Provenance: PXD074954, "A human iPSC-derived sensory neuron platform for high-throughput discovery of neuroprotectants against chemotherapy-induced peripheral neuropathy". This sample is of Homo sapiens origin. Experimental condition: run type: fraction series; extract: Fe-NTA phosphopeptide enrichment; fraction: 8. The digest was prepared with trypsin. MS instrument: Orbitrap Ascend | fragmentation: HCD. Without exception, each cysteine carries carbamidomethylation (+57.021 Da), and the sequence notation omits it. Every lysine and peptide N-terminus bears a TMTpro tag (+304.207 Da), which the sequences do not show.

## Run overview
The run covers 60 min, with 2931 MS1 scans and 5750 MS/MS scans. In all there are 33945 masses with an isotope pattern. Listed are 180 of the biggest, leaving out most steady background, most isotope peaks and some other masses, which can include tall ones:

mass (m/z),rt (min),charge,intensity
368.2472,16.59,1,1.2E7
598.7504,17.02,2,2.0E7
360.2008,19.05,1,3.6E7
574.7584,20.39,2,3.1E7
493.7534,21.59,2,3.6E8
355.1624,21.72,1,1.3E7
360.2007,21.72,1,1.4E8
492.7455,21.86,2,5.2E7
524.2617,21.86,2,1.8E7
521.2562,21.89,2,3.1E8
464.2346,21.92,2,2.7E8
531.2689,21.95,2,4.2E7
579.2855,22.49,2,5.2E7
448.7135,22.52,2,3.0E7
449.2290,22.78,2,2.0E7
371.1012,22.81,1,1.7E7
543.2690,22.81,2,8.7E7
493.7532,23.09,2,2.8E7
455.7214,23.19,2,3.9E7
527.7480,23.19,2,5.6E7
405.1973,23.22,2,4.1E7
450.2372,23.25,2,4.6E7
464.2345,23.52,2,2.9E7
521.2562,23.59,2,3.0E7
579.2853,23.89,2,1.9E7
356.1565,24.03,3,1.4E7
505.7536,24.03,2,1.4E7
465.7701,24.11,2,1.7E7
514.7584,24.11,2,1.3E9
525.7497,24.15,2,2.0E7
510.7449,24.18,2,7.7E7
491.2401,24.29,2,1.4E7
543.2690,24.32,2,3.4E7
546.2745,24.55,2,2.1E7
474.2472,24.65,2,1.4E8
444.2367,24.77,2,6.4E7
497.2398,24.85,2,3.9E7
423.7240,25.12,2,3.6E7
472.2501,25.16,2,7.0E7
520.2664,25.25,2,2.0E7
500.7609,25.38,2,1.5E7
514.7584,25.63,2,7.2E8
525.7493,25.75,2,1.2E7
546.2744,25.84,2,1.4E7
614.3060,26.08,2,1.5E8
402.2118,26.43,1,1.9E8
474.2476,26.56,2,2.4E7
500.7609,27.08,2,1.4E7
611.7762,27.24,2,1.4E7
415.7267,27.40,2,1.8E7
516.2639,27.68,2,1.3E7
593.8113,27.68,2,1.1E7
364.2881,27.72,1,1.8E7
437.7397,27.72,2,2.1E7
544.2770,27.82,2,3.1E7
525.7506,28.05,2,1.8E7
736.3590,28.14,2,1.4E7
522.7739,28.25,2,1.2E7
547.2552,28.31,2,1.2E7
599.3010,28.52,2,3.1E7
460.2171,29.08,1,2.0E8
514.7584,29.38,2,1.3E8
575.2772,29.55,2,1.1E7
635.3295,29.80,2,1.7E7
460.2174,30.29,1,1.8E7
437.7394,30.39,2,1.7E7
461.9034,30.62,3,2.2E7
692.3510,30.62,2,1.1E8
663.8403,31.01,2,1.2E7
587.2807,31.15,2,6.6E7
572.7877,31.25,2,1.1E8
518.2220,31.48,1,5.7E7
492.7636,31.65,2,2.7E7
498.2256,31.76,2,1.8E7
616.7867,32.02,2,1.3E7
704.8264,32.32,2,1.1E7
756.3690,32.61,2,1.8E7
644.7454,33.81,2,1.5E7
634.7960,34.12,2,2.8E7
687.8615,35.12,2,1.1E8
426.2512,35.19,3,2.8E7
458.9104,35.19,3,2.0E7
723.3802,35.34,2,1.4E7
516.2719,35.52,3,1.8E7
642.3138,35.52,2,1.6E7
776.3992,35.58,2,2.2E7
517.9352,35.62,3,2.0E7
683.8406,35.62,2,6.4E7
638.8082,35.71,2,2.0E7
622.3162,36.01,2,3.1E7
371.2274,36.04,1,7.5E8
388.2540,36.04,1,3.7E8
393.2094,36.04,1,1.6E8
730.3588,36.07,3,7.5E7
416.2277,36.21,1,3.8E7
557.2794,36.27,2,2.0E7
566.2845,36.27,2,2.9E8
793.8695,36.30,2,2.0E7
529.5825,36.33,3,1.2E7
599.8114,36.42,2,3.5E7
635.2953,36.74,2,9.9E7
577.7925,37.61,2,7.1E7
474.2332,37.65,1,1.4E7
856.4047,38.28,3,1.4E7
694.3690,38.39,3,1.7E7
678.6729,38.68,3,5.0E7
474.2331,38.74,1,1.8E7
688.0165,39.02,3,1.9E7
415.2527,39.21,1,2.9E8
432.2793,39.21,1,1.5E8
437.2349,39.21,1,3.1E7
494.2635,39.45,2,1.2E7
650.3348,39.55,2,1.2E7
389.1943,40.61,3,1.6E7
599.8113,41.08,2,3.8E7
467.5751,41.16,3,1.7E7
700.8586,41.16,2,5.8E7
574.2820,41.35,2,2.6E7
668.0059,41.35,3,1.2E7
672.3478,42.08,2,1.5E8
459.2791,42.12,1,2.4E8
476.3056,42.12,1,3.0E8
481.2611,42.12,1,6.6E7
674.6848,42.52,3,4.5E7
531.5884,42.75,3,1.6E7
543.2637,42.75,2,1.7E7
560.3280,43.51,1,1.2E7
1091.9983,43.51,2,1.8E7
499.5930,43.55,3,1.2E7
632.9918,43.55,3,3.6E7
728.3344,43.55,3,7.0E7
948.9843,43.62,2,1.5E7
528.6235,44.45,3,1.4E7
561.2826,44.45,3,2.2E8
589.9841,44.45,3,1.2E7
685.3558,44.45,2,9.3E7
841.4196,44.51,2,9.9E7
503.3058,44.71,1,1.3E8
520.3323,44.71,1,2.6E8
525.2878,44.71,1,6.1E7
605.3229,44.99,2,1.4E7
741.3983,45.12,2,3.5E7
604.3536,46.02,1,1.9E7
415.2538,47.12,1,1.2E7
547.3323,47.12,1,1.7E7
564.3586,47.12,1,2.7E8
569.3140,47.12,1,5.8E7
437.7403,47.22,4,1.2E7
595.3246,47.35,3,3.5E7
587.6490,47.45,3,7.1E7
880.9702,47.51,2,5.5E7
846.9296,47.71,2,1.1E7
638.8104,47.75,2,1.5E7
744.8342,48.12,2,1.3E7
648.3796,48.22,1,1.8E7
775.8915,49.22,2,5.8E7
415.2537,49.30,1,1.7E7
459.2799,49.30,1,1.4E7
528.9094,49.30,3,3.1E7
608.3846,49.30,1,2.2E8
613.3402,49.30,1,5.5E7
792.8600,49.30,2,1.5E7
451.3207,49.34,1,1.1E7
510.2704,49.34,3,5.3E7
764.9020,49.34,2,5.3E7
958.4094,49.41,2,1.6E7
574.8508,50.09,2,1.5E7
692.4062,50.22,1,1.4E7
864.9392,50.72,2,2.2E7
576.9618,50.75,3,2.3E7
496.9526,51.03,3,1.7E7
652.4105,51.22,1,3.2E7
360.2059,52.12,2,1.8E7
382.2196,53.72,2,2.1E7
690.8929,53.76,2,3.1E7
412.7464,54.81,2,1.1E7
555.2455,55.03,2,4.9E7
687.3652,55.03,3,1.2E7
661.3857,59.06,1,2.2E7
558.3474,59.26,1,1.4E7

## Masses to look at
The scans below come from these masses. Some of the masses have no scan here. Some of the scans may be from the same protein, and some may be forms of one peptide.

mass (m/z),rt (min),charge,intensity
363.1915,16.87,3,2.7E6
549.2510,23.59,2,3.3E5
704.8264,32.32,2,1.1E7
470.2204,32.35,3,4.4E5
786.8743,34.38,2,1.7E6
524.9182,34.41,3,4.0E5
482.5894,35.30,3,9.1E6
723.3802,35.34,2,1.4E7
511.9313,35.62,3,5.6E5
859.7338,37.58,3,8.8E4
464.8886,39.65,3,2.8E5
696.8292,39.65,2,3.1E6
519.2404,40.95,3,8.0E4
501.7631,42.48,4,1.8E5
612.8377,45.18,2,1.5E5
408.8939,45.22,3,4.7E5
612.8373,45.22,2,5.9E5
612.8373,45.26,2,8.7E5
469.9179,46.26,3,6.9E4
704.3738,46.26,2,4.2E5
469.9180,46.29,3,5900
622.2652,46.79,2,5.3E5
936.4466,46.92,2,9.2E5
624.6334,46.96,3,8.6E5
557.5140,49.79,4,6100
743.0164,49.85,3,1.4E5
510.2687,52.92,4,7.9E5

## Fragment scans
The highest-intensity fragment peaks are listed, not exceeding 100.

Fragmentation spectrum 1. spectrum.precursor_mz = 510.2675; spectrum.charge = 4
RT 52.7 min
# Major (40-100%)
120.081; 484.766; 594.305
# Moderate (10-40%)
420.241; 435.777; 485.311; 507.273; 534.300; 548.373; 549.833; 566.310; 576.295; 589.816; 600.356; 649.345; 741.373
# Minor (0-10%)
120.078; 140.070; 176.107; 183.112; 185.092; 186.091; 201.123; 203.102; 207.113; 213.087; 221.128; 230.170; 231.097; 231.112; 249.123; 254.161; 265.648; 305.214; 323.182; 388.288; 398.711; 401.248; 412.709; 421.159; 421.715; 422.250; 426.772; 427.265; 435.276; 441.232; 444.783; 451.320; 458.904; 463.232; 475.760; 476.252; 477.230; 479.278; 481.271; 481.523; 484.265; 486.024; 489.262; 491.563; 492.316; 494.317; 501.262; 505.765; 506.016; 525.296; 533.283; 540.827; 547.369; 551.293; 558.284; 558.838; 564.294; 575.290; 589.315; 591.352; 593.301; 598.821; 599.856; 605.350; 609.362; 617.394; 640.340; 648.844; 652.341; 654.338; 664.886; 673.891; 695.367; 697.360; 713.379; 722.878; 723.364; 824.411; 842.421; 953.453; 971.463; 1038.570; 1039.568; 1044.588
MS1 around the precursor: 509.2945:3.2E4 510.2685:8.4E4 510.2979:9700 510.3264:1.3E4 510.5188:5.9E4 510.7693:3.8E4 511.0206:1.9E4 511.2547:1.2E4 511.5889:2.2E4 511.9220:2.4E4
Ion assignments: 120.081 [imm. F] | 203.102 [TE-CO internal] | 213.087 [TE-H2O internal] | 221.128 [FT-CO internal] | 231.097 [TE internal] | 231.112 [FT-H2O internal] | 249.123 [FT internal] | 254.161 [PR internal] | 305.214 [whole tag] | 420.241 [b1] | 421.159 [PRS[+79.9663] internal] | 435.777 [y5-H3PO4^2+] | 451.320 [y1] | 475.760 [y5-H2O^2+] | 476.252 [y5-NH3^2+] | 477.230 [FTEV internal] | 479.278 [a2] | 484.766 [y5^2+] | 485.311 [y6-H3PO4^2+] | 489.262 [b2-H2O] | 505.765 [precursor-H2O^4+] | 506.016 [precursor-NH3^4+] | 507.273 [b2] | 525.296 [y6-H2O^2+] | 534.300 [y6^2+] | 548.373 [y2] | 549.833 [y7-H3PO4^2+] | 566.310 [a3] | 576.295 [b3-H2O] | 589.816 [y7-H2O^2+] | 594.305 [b3] | 598.821 [y7^2+] | 600.356 [y8-H3PO4^2+] | 617.394 [y3-H3PO4] | 640.340 [y8-H2O^2+] | 649.345 [y8^2+] | 673.891 [y9-H3PO4^2+] | 697.360 [y3-H2O] | 713.379 [a4] | 722.878 [y9^2+] | 723.364 [b4-H2O] | 741.373 [b4] | 824.411 [b5-H2O] | 842.421 [b5] | 953.453 [b6-H2O] | 971.463 [b6]
Suggested sequence: DSSFTEVPRS[+79.9663]PK
Estimated confidence: secure, 99%

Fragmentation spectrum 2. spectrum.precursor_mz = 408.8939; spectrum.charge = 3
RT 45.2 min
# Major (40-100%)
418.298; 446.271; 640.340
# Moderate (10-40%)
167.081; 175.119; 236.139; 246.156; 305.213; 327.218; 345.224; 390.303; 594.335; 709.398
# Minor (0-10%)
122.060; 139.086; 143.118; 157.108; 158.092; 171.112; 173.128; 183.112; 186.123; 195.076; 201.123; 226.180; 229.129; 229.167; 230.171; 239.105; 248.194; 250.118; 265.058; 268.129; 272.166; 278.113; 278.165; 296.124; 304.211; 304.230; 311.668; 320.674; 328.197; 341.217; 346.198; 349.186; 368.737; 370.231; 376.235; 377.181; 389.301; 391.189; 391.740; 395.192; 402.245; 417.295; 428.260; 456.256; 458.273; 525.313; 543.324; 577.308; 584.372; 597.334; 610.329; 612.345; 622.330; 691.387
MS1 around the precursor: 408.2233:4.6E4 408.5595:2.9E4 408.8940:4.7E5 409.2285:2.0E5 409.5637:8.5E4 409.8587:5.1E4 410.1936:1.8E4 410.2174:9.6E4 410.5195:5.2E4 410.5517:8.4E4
Ion assignments: 143.118 [VA-CO internal] | 157.108 [y1-H2O] | 158.092 [y1-NH3] | 171.112 [VA internal] | 173.128 [TV-CO internal] | 175.119 [y1] | 183.112 [TV-H2O internal] | 201.123 [TV internal] | 229.129 [y2-NH3] | 246.156 [y2] | 265.058 [PS[+79.9663] internal] | 272.166 [y5^2+] | 305.213 [whole tag] | 328.197 [y3-NH3] | 345.224 [y3] | 376.235 [precursor-H3PO4^3+] | 390.303 [a1] | 418.298 [b1] | 428.260 [y4-H2O] | 446.271 [y4] | 525.313 [y5-H2O] | 543.324 [y5] | 584.372 [b3-H3PO4] | 612.345 [y6-H3PO4] | 709.398 [y7-H3PO4]
Suggested sequence: LPS[+79.9663]PTVAR
Estimated confidence: secure, 99%

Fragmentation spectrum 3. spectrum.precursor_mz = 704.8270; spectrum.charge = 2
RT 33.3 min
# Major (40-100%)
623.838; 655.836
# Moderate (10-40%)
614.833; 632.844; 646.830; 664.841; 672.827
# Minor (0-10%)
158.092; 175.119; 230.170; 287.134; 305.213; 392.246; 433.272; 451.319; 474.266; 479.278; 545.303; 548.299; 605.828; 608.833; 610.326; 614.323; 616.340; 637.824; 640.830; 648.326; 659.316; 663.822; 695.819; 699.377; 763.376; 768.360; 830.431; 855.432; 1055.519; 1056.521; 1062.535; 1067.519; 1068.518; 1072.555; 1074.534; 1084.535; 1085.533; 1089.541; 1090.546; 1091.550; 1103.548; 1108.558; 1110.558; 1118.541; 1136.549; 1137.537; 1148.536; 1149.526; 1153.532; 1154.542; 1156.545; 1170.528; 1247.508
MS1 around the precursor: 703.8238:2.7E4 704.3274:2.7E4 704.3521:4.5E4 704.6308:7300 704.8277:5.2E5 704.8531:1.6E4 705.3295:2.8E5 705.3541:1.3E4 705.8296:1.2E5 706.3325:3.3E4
Ion assignments: 158.092 [y1-NH3] | 175.119 [y1] | 287.134 [y2-NH3] | 305.213 [whole tag] | 392.246 [b1] | 474.266 [y4] | 479.278 [b2] | 545.303 [y5] | 548.299 [b3-H3PO4] | 616.340 [y6] | 655.836 [precursor-H3PO4^2+] | 672.827 [precursor-CH4SO^2+] | 695.819 [precursor-H2O^2+] | 699.377 [y7-CH4SO] | 763.376 [y7] | 1136.549 [b9-H3PO4] | 1170.528 [b9-CH4SO]
Suggested sequence: SSS[+79.9663]M[+15.9949]AAGLER
Estimated confidence: probable, 95%

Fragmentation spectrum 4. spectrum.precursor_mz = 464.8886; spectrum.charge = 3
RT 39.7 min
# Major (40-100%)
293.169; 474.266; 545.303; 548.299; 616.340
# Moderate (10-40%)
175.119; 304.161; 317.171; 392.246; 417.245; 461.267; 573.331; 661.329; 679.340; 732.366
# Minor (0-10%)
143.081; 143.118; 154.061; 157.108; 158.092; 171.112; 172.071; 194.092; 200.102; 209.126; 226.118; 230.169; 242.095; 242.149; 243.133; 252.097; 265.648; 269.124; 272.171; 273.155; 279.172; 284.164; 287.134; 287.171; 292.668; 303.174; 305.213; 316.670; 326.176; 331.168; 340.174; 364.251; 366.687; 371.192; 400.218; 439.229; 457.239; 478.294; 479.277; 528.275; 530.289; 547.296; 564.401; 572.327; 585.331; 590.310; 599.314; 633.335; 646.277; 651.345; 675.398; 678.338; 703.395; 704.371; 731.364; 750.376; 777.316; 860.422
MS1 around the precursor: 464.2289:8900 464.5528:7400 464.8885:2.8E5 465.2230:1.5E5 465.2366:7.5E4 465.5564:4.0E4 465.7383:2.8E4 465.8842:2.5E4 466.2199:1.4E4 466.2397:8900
Compared with scan 3, this peptide measures about 16.00 Da lighter. Shared peaks include that scan's b1, b2, y1, y4, y5 and y6.
Ion assignments: 143.081 [AA internal] | 143.118 [GL-CO internal] | 157.108 [y1-H2O] | 158.092 [y1-NH3] | 171.112 [GL internal] | 175.119 [y1] | 200.102 [AAG internal] | 209.126 [y3^2+] | 242.149 [AGL internal] | 243.133 [LE internal] | 273.155 [y5^2+] | 287.134 [y2-NH3] | 304.161 [y2] | 305.213 [whole tag] | 364.251 [a1] | 371.192 [AGLE internal] | 392.246 [b1] | 400.218 [y3-NH3] | 417.245 [y3] | 457.239 [y4-NH3] | 461.267 [b2-H2O] | 474.266 [y4] | 479.277 [b2] | 528.275 [y5-NH3] | 545.303 [y5] | 548.299 [b3-H3PO4] | 599.314 [y6-NH3] | 616.340 [y6] | 646.277 [b3] | 679.340 [b4-H3PO4] | 750.376 [b5-H3PO4] | 777.316 [b4]
Suggested sequence: SSS[+79.9663]MAAGLER
Estimated confidence: probable, 90%
Alternative assignments: SS[+79.9663]SMAAGLER - outside chance, 10%
The fragments leave the site open.

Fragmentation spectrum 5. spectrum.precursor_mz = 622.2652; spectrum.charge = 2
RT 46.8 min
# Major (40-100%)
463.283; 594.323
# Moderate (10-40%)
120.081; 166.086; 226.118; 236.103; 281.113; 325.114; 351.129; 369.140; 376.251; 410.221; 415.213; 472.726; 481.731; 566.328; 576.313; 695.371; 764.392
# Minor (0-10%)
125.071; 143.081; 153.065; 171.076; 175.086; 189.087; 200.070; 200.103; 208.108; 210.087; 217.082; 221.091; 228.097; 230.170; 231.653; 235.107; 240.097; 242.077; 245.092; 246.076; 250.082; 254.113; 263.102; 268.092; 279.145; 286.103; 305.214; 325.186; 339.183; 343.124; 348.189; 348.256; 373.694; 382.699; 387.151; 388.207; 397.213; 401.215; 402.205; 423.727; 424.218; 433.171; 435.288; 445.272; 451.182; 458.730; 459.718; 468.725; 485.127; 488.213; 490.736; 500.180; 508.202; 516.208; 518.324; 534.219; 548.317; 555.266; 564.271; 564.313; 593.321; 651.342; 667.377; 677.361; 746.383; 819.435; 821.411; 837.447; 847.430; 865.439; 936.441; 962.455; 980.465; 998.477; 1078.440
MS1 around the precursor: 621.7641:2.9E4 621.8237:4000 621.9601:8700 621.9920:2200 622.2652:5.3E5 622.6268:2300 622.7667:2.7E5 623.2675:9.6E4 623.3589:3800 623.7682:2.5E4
Ion assignments: 120.081 [imm. F] | 166.086 [y1] | 189.087 [TD-CO internal] | 217.082 [TD internal] | 263.102 [y2-H2O] | 281.113 [y2] | 305.214 [whole tag] | 348.256 [a1] | 376.251 [b1] | 435.288 [a2] | 445.272 [b2-H2O] | 451.182 [y4-H3PO4] | 463.283 [b2] | 485.127 [TS[+79.9663]TD internal] | 566.328 [a3] | 576.313 [b3-H2O] | 594.323 [b3] | 667.377 [a4] | 677.361 [b4-H2O] | 695.371 [b4] | 764.392 [b5-H3PO4] | 865.439 [b6-H3PO4] | 980.465 [b7-H3PO4] | 1078.440 [b7]
Suggested sequence: ASMTS[+79.9663]TDF
Estimated confidence: probable, 90%
Alternative assignments: ASMTST[+79.9663]DF - outside chance, 10%
The fragments leave the site open.

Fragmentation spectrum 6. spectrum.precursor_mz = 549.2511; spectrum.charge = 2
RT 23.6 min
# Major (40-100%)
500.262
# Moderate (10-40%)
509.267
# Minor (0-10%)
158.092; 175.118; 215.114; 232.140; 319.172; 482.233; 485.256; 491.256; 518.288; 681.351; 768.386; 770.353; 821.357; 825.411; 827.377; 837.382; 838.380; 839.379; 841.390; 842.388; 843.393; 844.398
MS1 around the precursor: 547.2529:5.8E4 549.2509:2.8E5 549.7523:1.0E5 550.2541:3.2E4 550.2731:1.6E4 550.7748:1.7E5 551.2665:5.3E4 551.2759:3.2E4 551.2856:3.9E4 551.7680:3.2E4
Ion assignments: 158.092 [y1-NH3] | 175.118 [y1] | 215.114 [y2-NH3] | 232.140 [y2] | 319.172 [y3] | 482.233 [y4] | 500.262 [precursor-H3PO4^2+] | 518.288 [b3-H3PO4] | 681.351 [b4-H3PO4] | 768.386 [b5-H3PO4] | 825.411 [b6-H3PO4]
Suggested sequence: S[+79.9663]GSYSGR
Estimated confidence: uncertain, 55%
Alternative assignments: SGS[+79.9663]YSGR - outside chance, 35%
The fragments leave the site open.

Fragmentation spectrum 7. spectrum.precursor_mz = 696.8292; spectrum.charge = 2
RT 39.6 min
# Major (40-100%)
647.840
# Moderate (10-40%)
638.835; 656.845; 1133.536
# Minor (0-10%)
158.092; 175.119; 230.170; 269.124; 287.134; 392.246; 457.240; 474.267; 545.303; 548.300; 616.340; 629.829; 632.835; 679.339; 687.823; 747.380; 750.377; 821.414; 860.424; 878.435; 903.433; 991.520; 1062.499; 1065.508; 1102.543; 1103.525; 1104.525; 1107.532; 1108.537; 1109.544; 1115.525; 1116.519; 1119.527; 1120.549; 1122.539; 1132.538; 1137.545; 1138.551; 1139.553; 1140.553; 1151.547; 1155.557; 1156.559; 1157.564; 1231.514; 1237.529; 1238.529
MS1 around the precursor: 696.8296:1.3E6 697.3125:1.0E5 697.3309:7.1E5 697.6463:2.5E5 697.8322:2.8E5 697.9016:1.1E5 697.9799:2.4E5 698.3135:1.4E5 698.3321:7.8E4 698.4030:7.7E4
The same neutral mass as scan 4, in a different charge state and at about the same time. The peaks in common include scan 4's b1, y1, y4, y5 and y6.
Ion assignments: 158.092 [y1-NH3] | 175.119 [y1] | 287.134 [y2-NH3] | 392.246 [b1] | 457.240 [y4-NH3] | 474.267 [y4] | 545.303 [y5] | 548.300 [b3-H3PO4] | 616.340 [y6] | 647.840 [precursor-H3PO4^2+] | 679.339 [b4-H3PO4] | 687.823 [precursor-H2O^2+] | 747.380 [y7] | 750.377 [b5-H3PO4] | 821.414 [b6-H3PO4] | 878.435 [b7-H3PO4] | 903.433 [y9-H3PO4] | 991.520 [b8-H3PO4]
Suggested sequence: SSS[+79.9663]MAAGLER
Estimated confidence: uncertain, 60%
Alternative assignments: SS[+79.9663]SMAAGLER - outside chance, 35%
The fragments leave the site open.

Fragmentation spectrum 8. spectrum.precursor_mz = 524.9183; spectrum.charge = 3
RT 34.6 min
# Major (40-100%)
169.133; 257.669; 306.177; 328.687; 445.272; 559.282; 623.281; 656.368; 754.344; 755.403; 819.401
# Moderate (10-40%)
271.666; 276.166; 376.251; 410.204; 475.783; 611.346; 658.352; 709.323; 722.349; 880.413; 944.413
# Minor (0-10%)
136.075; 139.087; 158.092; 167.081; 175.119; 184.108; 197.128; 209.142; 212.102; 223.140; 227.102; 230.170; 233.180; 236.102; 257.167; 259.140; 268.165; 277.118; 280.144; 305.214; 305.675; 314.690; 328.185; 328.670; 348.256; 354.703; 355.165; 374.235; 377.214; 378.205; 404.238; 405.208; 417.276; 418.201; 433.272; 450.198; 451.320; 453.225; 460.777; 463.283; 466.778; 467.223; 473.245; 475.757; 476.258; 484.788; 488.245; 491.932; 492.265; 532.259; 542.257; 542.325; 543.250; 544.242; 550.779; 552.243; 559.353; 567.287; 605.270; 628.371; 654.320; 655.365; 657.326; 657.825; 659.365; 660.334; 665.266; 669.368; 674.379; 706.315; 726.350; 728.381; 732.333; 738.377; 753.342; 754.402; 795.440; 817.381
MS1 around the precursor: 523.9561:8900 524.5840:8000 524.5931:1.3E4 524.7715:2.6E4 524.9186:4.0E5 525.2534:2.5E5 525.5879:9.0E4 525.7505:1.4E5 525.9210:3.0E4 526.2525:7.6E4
Ion assignments: 158.092 [y1-NH3] | 175.119 [y1] | 259.140 [y2-NH3] | 268.165 [PVA internal] | 276.166 [y2] | 305.214 [whole tag] | 348.256 [a1] | 376.251 [b1] | 378.205 [y7-CH4SO^2+] | 405.208 [y3] | 410.204 [y7^2+] | 445.272 [b2-H3PO4] | 467.223 [y8^2+] | 488.245 [y4-CH4SO] | 542.325 [b3-H3PO4] | 543.250 [b2] | 544.242 [PVAM[+15.9949]E internal] | 552.243 [y4] | 559.282 [y5-CH4SO] | 605.270 [y5-H2O] | 623.281 [y5] | 656.368 [b4-H3PO4] | 658.352 [y6-CH4SO] | 722.349 [y6] | 726.350 [a4] | 754.344 [b4] | 755.403 [y7-CH4SO] | 819.401 [y7]
Suggested sequence: AS[+79.9663]PNPVAM[+15.9949]ETR
Estimated confidence: secure, 99%

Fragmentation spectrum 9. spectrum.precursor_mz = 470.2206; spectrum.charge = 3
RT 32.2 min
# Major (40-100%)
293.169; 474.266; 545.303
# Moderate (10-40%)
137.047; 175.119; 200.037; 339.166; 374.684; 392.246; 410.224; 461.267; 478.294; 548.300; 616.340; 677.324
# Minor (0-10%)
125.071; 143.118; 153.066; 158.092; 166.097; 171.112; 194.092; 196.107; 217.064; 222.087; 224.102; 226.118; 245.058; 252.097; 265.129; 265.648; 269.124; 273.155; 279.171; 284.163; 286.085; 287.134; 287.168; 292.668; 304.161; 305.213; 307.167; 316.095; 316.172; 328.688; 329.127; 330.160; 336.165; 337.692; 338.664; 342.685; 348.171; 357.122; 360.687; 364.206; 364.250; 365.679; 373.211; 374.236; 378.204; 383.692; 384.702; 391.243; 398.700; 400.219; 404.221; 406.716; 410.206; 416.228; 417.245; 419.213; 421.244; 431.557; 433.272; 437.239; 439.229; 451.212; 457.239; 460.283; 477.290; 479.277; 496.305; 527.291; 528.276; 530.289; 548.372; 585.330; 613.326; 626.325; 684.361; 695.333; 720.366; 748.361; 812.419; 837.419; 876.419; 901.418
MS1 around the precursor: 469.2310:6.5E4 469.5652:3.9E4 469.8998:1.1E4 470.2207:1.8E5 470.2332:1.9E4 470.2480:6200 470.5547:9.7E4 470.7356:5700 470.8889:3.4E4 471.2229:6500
The same neutral mass as scan 3, in a different charge state. Shared peaks include that scan's b1, b2, y1, y4, y5 and y6.
Ion assignments: 143.118 [GL-CO internal] | 158.092 [y1-NH3] | 171.112 [GL internal] | 175.119 [y1] | 273.155 [y5^2+] | 287.134 [y2-NH3] | 304.161 [y2] | 305.213 [whole tag] | 364.250 [a1] | 392.246 [b1] | 400.219 [y3-NH3] | 417.245 [y3] | 457.239 [y4-NH3] | 461.267 [b2-H2O] | 474.266 [y4] | 479.277 [b2] | 527.291 [y5-H2O] | 528.276 [y5-NH3] | 545.303 [y5] | 548.300 [b3-H3PO4] | 616.340 [y6] | 695.333 [b4-H3PO4]
Suggested sequence: SSS[+79.9663]M[+15.9949]AAGLER
Estimated confidence: probable, 90%
Alternative assignments: SS[+79.9663]SM[+15.9949]AAGLER - outside chance, 10%
The fragments leave the site open.

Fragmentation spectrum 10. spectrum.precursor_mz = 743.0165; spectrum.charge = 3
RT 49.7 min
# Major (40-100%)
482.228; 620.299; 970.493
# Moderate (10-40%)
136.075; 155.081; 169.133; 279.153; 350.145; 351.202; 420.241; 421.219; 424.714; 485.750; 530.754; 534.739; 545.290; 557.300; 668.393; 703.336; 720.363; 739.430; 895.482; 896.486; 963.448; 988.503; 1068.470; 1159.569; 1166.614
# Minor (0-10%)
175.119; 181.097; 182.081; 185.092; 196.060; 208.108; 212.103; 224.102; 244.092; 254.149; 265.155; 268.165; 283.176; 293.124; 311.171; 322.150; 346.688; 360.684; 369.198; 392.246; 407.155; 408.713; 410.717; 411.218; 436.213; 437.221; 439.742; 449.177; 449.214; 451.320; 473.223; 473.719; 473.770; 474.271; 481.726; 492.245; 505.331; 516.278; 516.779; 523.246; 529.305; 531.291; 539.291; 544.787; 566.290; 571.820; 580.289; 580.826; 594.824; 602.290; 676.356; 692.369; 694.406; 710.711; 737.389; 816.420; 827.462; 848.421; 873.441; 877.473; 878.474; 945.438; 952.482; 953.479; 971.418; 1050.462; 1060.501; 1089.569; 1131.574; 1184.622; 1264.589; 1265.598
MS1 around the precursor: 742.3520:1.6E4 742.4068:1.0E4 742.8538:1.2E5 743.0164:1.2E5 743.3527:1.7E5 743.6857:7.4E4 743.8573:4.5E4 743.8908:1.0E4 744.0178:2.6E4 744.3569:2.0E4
Ion assignments: 136.075 [imm. Y] | 155.081 [PG internal] | 175.119 [y1] | 185.092 [PS internal] | 244.092 [QD internal] | 254.149 [VPG internal] | 268.165 [PGI internal] | 279.153 [b2^2+] | 351.202 [PVPG internal] | 360.684 [b3^2+] | 392.246 [a1] | 407.155 [YQD internal] | 408.713 [y8-H3PO4^2+] | 420.241 [b1] | 424.714 [b4^2+] | 436.213 [y4] | 437.221 [y9-H3PO4^2+] | 449.177 [PGIT[+79.9663] internal] | 473.223 [b5-H2O^2+] | 473.719 [b5-NH3^2+] | 482.228 [b5^2+] | 485.750 [y10-H3PO4^2+] | 523.246 [y5] | 529.305 [a2] | 530.754 [b6^2+] | 534.739 [y10^2+] | 539.291 [b2-H2O] | 557.300 [b2] | 580.289 [b7^2+] | 602.290 [y6-H2O] | 620.299 [y6] | 692.369 [a3] | 703.336 [y7-H3PO4] | 720.363 [b3] | 816.420 [y8-H3PO4] | 848.421 [b4] | 873.441 [y9-H3PO4] | 945.438 [b5-H2O] | 963.448 [b5] | 970.493 [y10-H3PO4] | 971.418 [y9] | 1050.462 [y10-H2O] | 1060.501 [b6] | 1068.470 [y10] | 1131.574 [a7] | 1159.569 [b7] | 1166.614 [y12-H3PO4] | 1264.589 [y12] | 1265.598 [y12 M+1]
Suggested sequence: DHYQDPVPGIT[+79.9663]PSSSSR
Estimated confidence: secure, 99%

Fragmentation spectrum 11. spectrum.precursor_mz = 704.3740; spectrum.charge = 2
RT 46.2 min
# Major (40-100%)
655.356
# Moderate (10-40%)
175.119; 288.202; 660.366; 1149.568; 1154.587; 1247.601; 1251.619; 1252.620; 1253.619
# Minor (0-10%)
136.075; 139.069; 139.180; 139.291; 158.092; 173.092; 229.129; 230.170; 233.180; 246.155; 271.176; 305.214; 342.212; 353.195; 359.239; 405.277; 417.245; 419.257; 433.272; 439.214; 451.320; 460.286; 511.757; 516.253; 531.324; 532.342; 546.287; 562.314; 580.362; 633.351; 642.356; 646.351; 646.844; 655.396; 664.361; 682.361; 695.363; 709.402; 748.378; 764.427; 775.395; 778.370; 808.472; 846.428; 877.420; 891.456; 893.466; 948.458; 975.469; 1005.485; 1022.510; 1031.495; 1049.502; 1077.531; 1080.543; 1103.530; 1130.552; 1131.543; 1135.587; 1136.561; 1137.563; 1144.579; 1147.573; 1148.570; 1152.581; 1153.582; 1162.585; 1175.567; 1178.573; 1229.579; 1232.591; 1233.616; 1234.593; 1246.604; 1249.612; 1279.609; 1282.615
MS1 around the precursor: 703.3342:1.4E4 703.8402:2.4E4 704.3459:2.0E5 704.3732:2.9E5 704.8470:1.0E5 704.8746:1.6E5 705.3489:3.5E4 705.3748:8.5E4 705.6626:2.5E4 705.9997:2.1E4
Ion assignments: 158.092 [y1-NH3] | 175.119 [y1] | 229.129 [y2-NH3] | 246.155 [y2] | 305.214 [whole tag] | 342.212 [y3-NH3] | 359.239 [y3] | 405.277 [a1] | 433.272 [b1] | 460.286 [y4] | 531.324 [y5] | 562.314 [b2] | 633.351 [b3] | 642.356 [y6-H2O] | 660.366 [y6] | 695.363 [precursor-H2O^2+] | 748.378 [b4] | 775.395 [y7] | 846.428 [y8] | 877.420 [b5] | 948.458 [b6] | 975.469 [y9] | 1031.495 [b7-H2O] | 1049.502 [b7] | 1144.579 [b8-H2O] | 1162.585 [b8] | 1233.616 [b9]
Suggested sequence: QEADEATLAR
Estimated confidence: secure, 99%

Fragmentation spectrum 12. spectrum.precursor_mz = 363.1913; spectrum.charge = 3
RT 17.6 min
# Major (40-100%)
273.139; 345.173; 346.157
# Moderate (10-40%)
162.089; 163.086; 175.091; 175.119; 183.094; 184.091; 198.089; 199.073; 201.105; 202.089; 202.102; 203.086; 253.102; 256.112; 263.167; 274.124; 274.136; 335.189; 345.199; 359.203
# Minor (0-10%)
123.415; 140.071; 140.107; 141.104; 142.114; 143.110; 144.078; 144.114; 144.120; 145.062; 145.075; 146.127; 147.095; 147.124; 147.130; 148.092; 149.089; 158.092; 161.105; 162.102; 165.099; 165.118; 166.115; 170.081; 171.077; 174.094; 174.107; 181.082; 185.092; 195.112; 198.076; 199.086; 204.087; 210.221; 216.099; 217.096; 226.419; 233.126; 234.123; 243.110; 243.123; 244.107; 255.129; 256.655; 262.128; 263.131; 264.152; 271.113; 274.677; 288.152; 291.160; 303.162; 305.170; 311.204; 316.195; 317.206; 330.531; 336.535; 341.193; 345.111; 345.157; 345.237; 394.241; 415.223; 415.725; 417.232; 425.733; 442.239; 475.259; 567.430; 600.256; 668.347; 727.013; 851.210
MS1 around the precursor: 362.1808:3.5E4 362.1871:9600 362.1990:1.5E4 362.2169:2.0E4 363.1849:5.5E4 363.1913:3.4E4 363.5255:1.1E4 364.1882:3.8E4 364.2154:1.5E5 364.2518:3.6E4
Ion assignments: none made
Suggested sequence: unassigned

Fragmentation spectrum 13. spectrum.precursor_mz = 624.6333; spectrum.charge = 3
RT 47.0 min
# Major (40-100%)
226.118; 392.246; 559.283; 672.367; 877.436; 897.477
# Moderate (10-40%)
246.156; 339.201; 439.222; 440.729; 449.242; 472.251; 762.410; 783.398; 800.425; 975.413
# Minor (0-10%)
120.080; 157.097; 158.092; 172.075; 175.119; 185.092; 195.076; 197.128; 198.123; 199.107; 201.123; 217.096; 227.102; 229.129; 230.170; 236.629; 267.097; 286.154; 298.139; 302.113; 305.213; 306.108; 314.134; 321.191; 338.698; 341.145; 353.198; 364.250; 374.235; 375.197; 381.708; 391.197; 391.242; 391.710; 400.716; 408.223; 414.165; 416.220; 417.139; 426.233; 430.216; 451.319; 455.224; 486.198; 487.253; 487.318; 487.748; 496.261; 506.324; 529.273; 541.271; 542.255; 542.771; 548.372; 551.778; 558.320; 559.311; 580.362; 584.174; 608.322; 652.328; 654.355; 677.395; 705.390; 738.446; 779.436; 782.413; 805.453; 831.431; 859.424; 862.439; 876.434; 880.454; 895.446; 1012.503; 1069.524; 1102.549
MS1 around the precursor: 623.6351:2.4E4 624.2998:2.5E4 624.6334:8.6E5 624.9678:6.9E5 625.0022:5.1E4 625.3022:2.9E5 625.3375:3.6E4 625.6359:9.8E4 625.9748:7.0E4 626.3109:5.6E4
Ion assignments: 120.080 [imm. F] | 157.097 [SP-CO internal] | 158.092 [y1-NH3] | 175.119 [y1] | 185.092 [SP internal] | 198.123 [PQ-CO internal] | 199.107 [PE-CO internal] | 201.123 [LS internal] | 226.118 [PQ internal] | 227.102 [PE internal] | 229.129 [y2-NH3] | 236.629 [y4^2+] | 246.156 [y2] | 298.139 [PEA internal] | 305.213 [whole tag] | 314.134 [SPE internal] | 339.201 [PQL internal] | 341.145 [DPQ internal] | 364.250 [a1] | 375.197 [y3] | 391.710 [y7-H2O^2+] | 392.246 [b1] | 400.716 [y7^2+] | 426.233 [PQLS internal] | 440.729 [y8-NH3^2+] | 449.242 [y8^2+] | 455.224 [y4-NH3] | 472.251 [y4] | 541.271 [y5-H2O] | 542.255 [y5-NH3] | 558.320 [b3-H3PO4] | 559.283 [y5] | 584.174 [PS[+79.9663]FGD internal] | 652.328 [PQLSPE internal] | 654.355 [y6-H2O] | 672.367 [y6] | 705.390 [b4-H3PO4] | 762.410 [b5-H3PO4] | 782.413 [y7-H2O] | 783.398 [y7-NH3] | 800.425 [y7] | 877.436 [b6-H3PO4] | 880.454 [y8-NH3] | 897.477 [y8] | 975.413 [b6] | 1012.503 [y9] | 1069.524 [y10] | 1102.549 [b8-H3PO4]
Suggested sequence: SPS[+79.9663]FGDPQLSPEAR
Estimated confidence: probable, 95%

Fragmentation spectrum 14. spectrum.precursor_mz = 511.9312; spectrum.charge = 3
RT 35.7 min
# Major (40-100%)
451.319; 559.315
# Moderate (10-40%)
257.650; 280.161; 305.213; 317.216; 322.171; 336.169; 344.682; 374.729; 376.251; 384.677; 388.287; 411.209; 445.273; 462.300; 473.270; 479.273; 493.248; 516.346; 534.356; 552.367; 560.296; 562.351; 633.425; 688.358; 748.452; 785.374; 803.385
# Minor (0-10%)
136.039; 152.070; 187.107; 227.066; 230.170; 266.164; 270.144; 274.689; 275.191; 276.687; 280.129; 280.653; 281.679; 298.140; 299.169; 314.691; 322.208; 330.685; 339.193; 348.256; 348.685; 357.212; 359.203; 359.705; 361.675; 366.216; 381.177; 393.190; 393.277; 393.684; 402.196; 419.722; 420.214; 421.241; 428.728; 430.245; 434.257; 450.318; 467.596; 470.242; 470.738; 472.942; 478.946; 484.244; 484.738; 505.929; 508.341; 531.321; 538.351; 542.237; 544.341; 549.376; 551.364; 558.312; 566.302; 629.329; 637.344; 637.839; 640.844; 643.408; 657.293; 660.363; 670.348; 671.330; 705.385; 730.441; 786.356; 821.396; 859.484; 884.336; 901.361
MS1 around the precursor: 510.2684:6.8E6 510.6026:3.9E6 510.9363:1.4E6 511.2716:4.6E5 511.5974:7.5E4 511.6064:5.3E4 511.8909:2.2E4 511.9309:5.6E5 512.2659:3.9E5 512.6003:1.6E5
Ion assignments: none made
Suggested sequence: unidentified

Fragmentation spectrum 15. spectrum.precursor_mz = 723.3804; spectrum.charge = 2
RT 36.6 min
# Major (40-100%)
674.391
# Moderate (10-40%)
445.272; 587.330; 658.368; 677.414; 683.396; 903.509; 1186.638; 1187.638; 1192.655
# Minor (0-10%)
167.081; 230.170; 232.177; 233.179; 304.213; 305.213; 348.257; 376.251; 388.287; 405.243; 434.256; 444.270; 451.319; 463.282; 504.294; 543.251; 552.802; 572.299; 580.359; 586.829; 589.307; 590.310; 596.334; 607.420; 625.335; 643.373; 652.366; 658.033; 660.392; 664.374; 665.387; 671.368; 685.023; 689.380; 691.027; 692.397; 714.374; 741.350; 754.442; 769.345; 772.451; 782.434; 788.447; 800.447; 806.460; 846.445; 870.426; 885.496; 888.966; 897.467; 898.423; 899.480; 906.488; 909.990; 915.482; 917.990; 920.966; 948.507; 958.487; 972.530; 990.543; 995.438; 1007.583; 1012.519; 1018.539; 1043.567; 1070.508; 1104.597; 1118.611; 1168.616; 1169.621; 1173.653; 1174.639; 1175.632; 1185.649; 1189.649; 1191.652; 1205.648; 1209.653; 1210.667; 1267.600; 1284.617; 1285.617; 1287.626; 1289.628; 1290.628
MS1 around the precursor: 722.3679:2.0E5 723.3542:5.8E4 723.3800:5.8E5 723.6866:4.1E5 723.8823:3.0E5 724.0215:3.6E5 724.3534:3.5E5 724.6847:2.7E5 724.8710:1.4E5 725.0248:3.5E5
Ion assignments: 305.213 [whole tag] | 348.257 [a1] | 376.251 [b1] | 445.272 [b2-H3PO4] | 451.319 [y1] | 543.251 [b2] | 580.359 [y2] | 660.392 [y3-NH3] | 671.368 [b4-H3PO4] | 674.391 [precursor-H3PO4^2+] | 677.414 [y3] | 714.374 [precursor-H2O^2+] | 741.350 [a4] | 769.345 [b4] | 788.447 [y4-H2O] | 806.460 [y4] | 885.496 [y5-H2O] | 897.467 [b6-H3PO4] | 903.509 [y5] | 972.530 [y6-H3PO4] | 995.438 [b6] | 1070.508 [y6]
Suggested sequence: AS[+79.9663]PEPEK
Estimated confidence: secure, 99%

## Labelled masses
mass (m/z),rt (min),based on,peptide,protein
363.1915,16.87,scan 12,no label,-
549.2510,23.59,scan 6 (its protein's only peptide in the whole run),S[+79.9663]GSYSGR (site uncertain),CDK12 (rests on one peptide)
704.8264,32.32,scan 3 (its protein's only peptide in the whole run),SSS[+79.9663]M[+15.9949]AAGLER,BAIAP2 (or a close relative) (rests on one peptide)
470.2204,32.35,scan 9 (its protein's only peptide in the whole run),SSS[+79.9663]M[+15.9949]AAGLER (site uncertain),BAIAP2 (or a close relative) (rests on one peptide)
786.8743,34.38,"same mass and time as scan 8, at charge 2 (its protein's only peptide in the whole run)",AS[+79.9663]PNPVAM[+15.9949]ETR,SAP130 (rests on one peptide)
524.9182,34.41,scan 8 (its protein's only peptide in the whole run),AS[+79.9663]PNPVAM[+15.9949]ETR,SAP130 (rests on one peptide)
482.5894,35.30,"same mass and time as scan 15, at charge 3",AS[+79.9663]PEPEK,ZMYND8
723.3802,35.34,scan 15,AS[+79.9663]PEPEK,ZMYND8
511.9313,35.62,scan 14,no label,-
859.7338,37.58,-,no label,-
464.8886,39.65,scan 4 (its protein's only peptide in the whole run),SSS[+79.9663]MAAGLER (site uncertain),BAIAP2 (or a close relative) (rests on one peptide)
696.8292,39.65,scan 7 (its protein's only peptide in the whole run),SSS[+79.9663]MAAGLER (site uncertain),BAIAP2 (or a close relative) (rests on one peptide)
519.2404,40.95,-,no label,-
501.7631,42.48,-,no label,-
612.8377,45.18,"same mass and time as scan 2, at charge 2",LPS[+79.9663]PTVAR,SVIL
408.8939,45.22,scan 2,LPS[+79.9663]PTVAR,SVIL
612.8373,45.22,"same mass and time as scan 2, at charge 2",LPS[+79.9663]PTVAR,SVIL
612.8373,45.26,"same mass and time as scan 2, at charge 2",LPS[+79.9663]PTVAR,SVIL
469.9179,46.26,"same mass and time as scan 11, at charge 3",QEADEATLAR,GFAP
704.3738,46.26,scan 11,QEADEATLAR,GFAP
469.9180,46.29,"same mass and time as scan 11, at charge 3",QEADEATLAR,GFAP
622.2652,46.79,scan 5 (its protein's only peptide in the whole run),ASMTS[+79.9663]TDF (site uncertain),CPT1C (rests on one peptide)
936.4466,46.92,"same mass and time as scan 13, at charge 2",SPS[+79.9663]FGDPQLSPEAR,SVIL
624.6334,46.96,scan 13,SPS[+79.9663]FGDPQLSPEAR,SVIL
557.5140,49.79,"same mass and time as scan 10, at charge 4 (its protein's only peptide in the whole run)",DHYQDPVPGIT[+79.9663]PSSSSR,SUPT6H (rests on one peptide)
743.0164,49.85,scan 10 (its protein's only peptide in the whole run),DHYQDPVPGIT[+79.9663]PSSSSR,SUPT6H (rests on one peptide)
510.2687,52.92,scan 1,DSSFTEVPRS[+79.9663]PK,SVIL

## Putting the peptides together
- Scans 1, 2 and 13: 3 peptides of Supervillin (SVIL, O95425). These scans cover residues 236-247, 261-274 and 767-774 of its 2214 residues.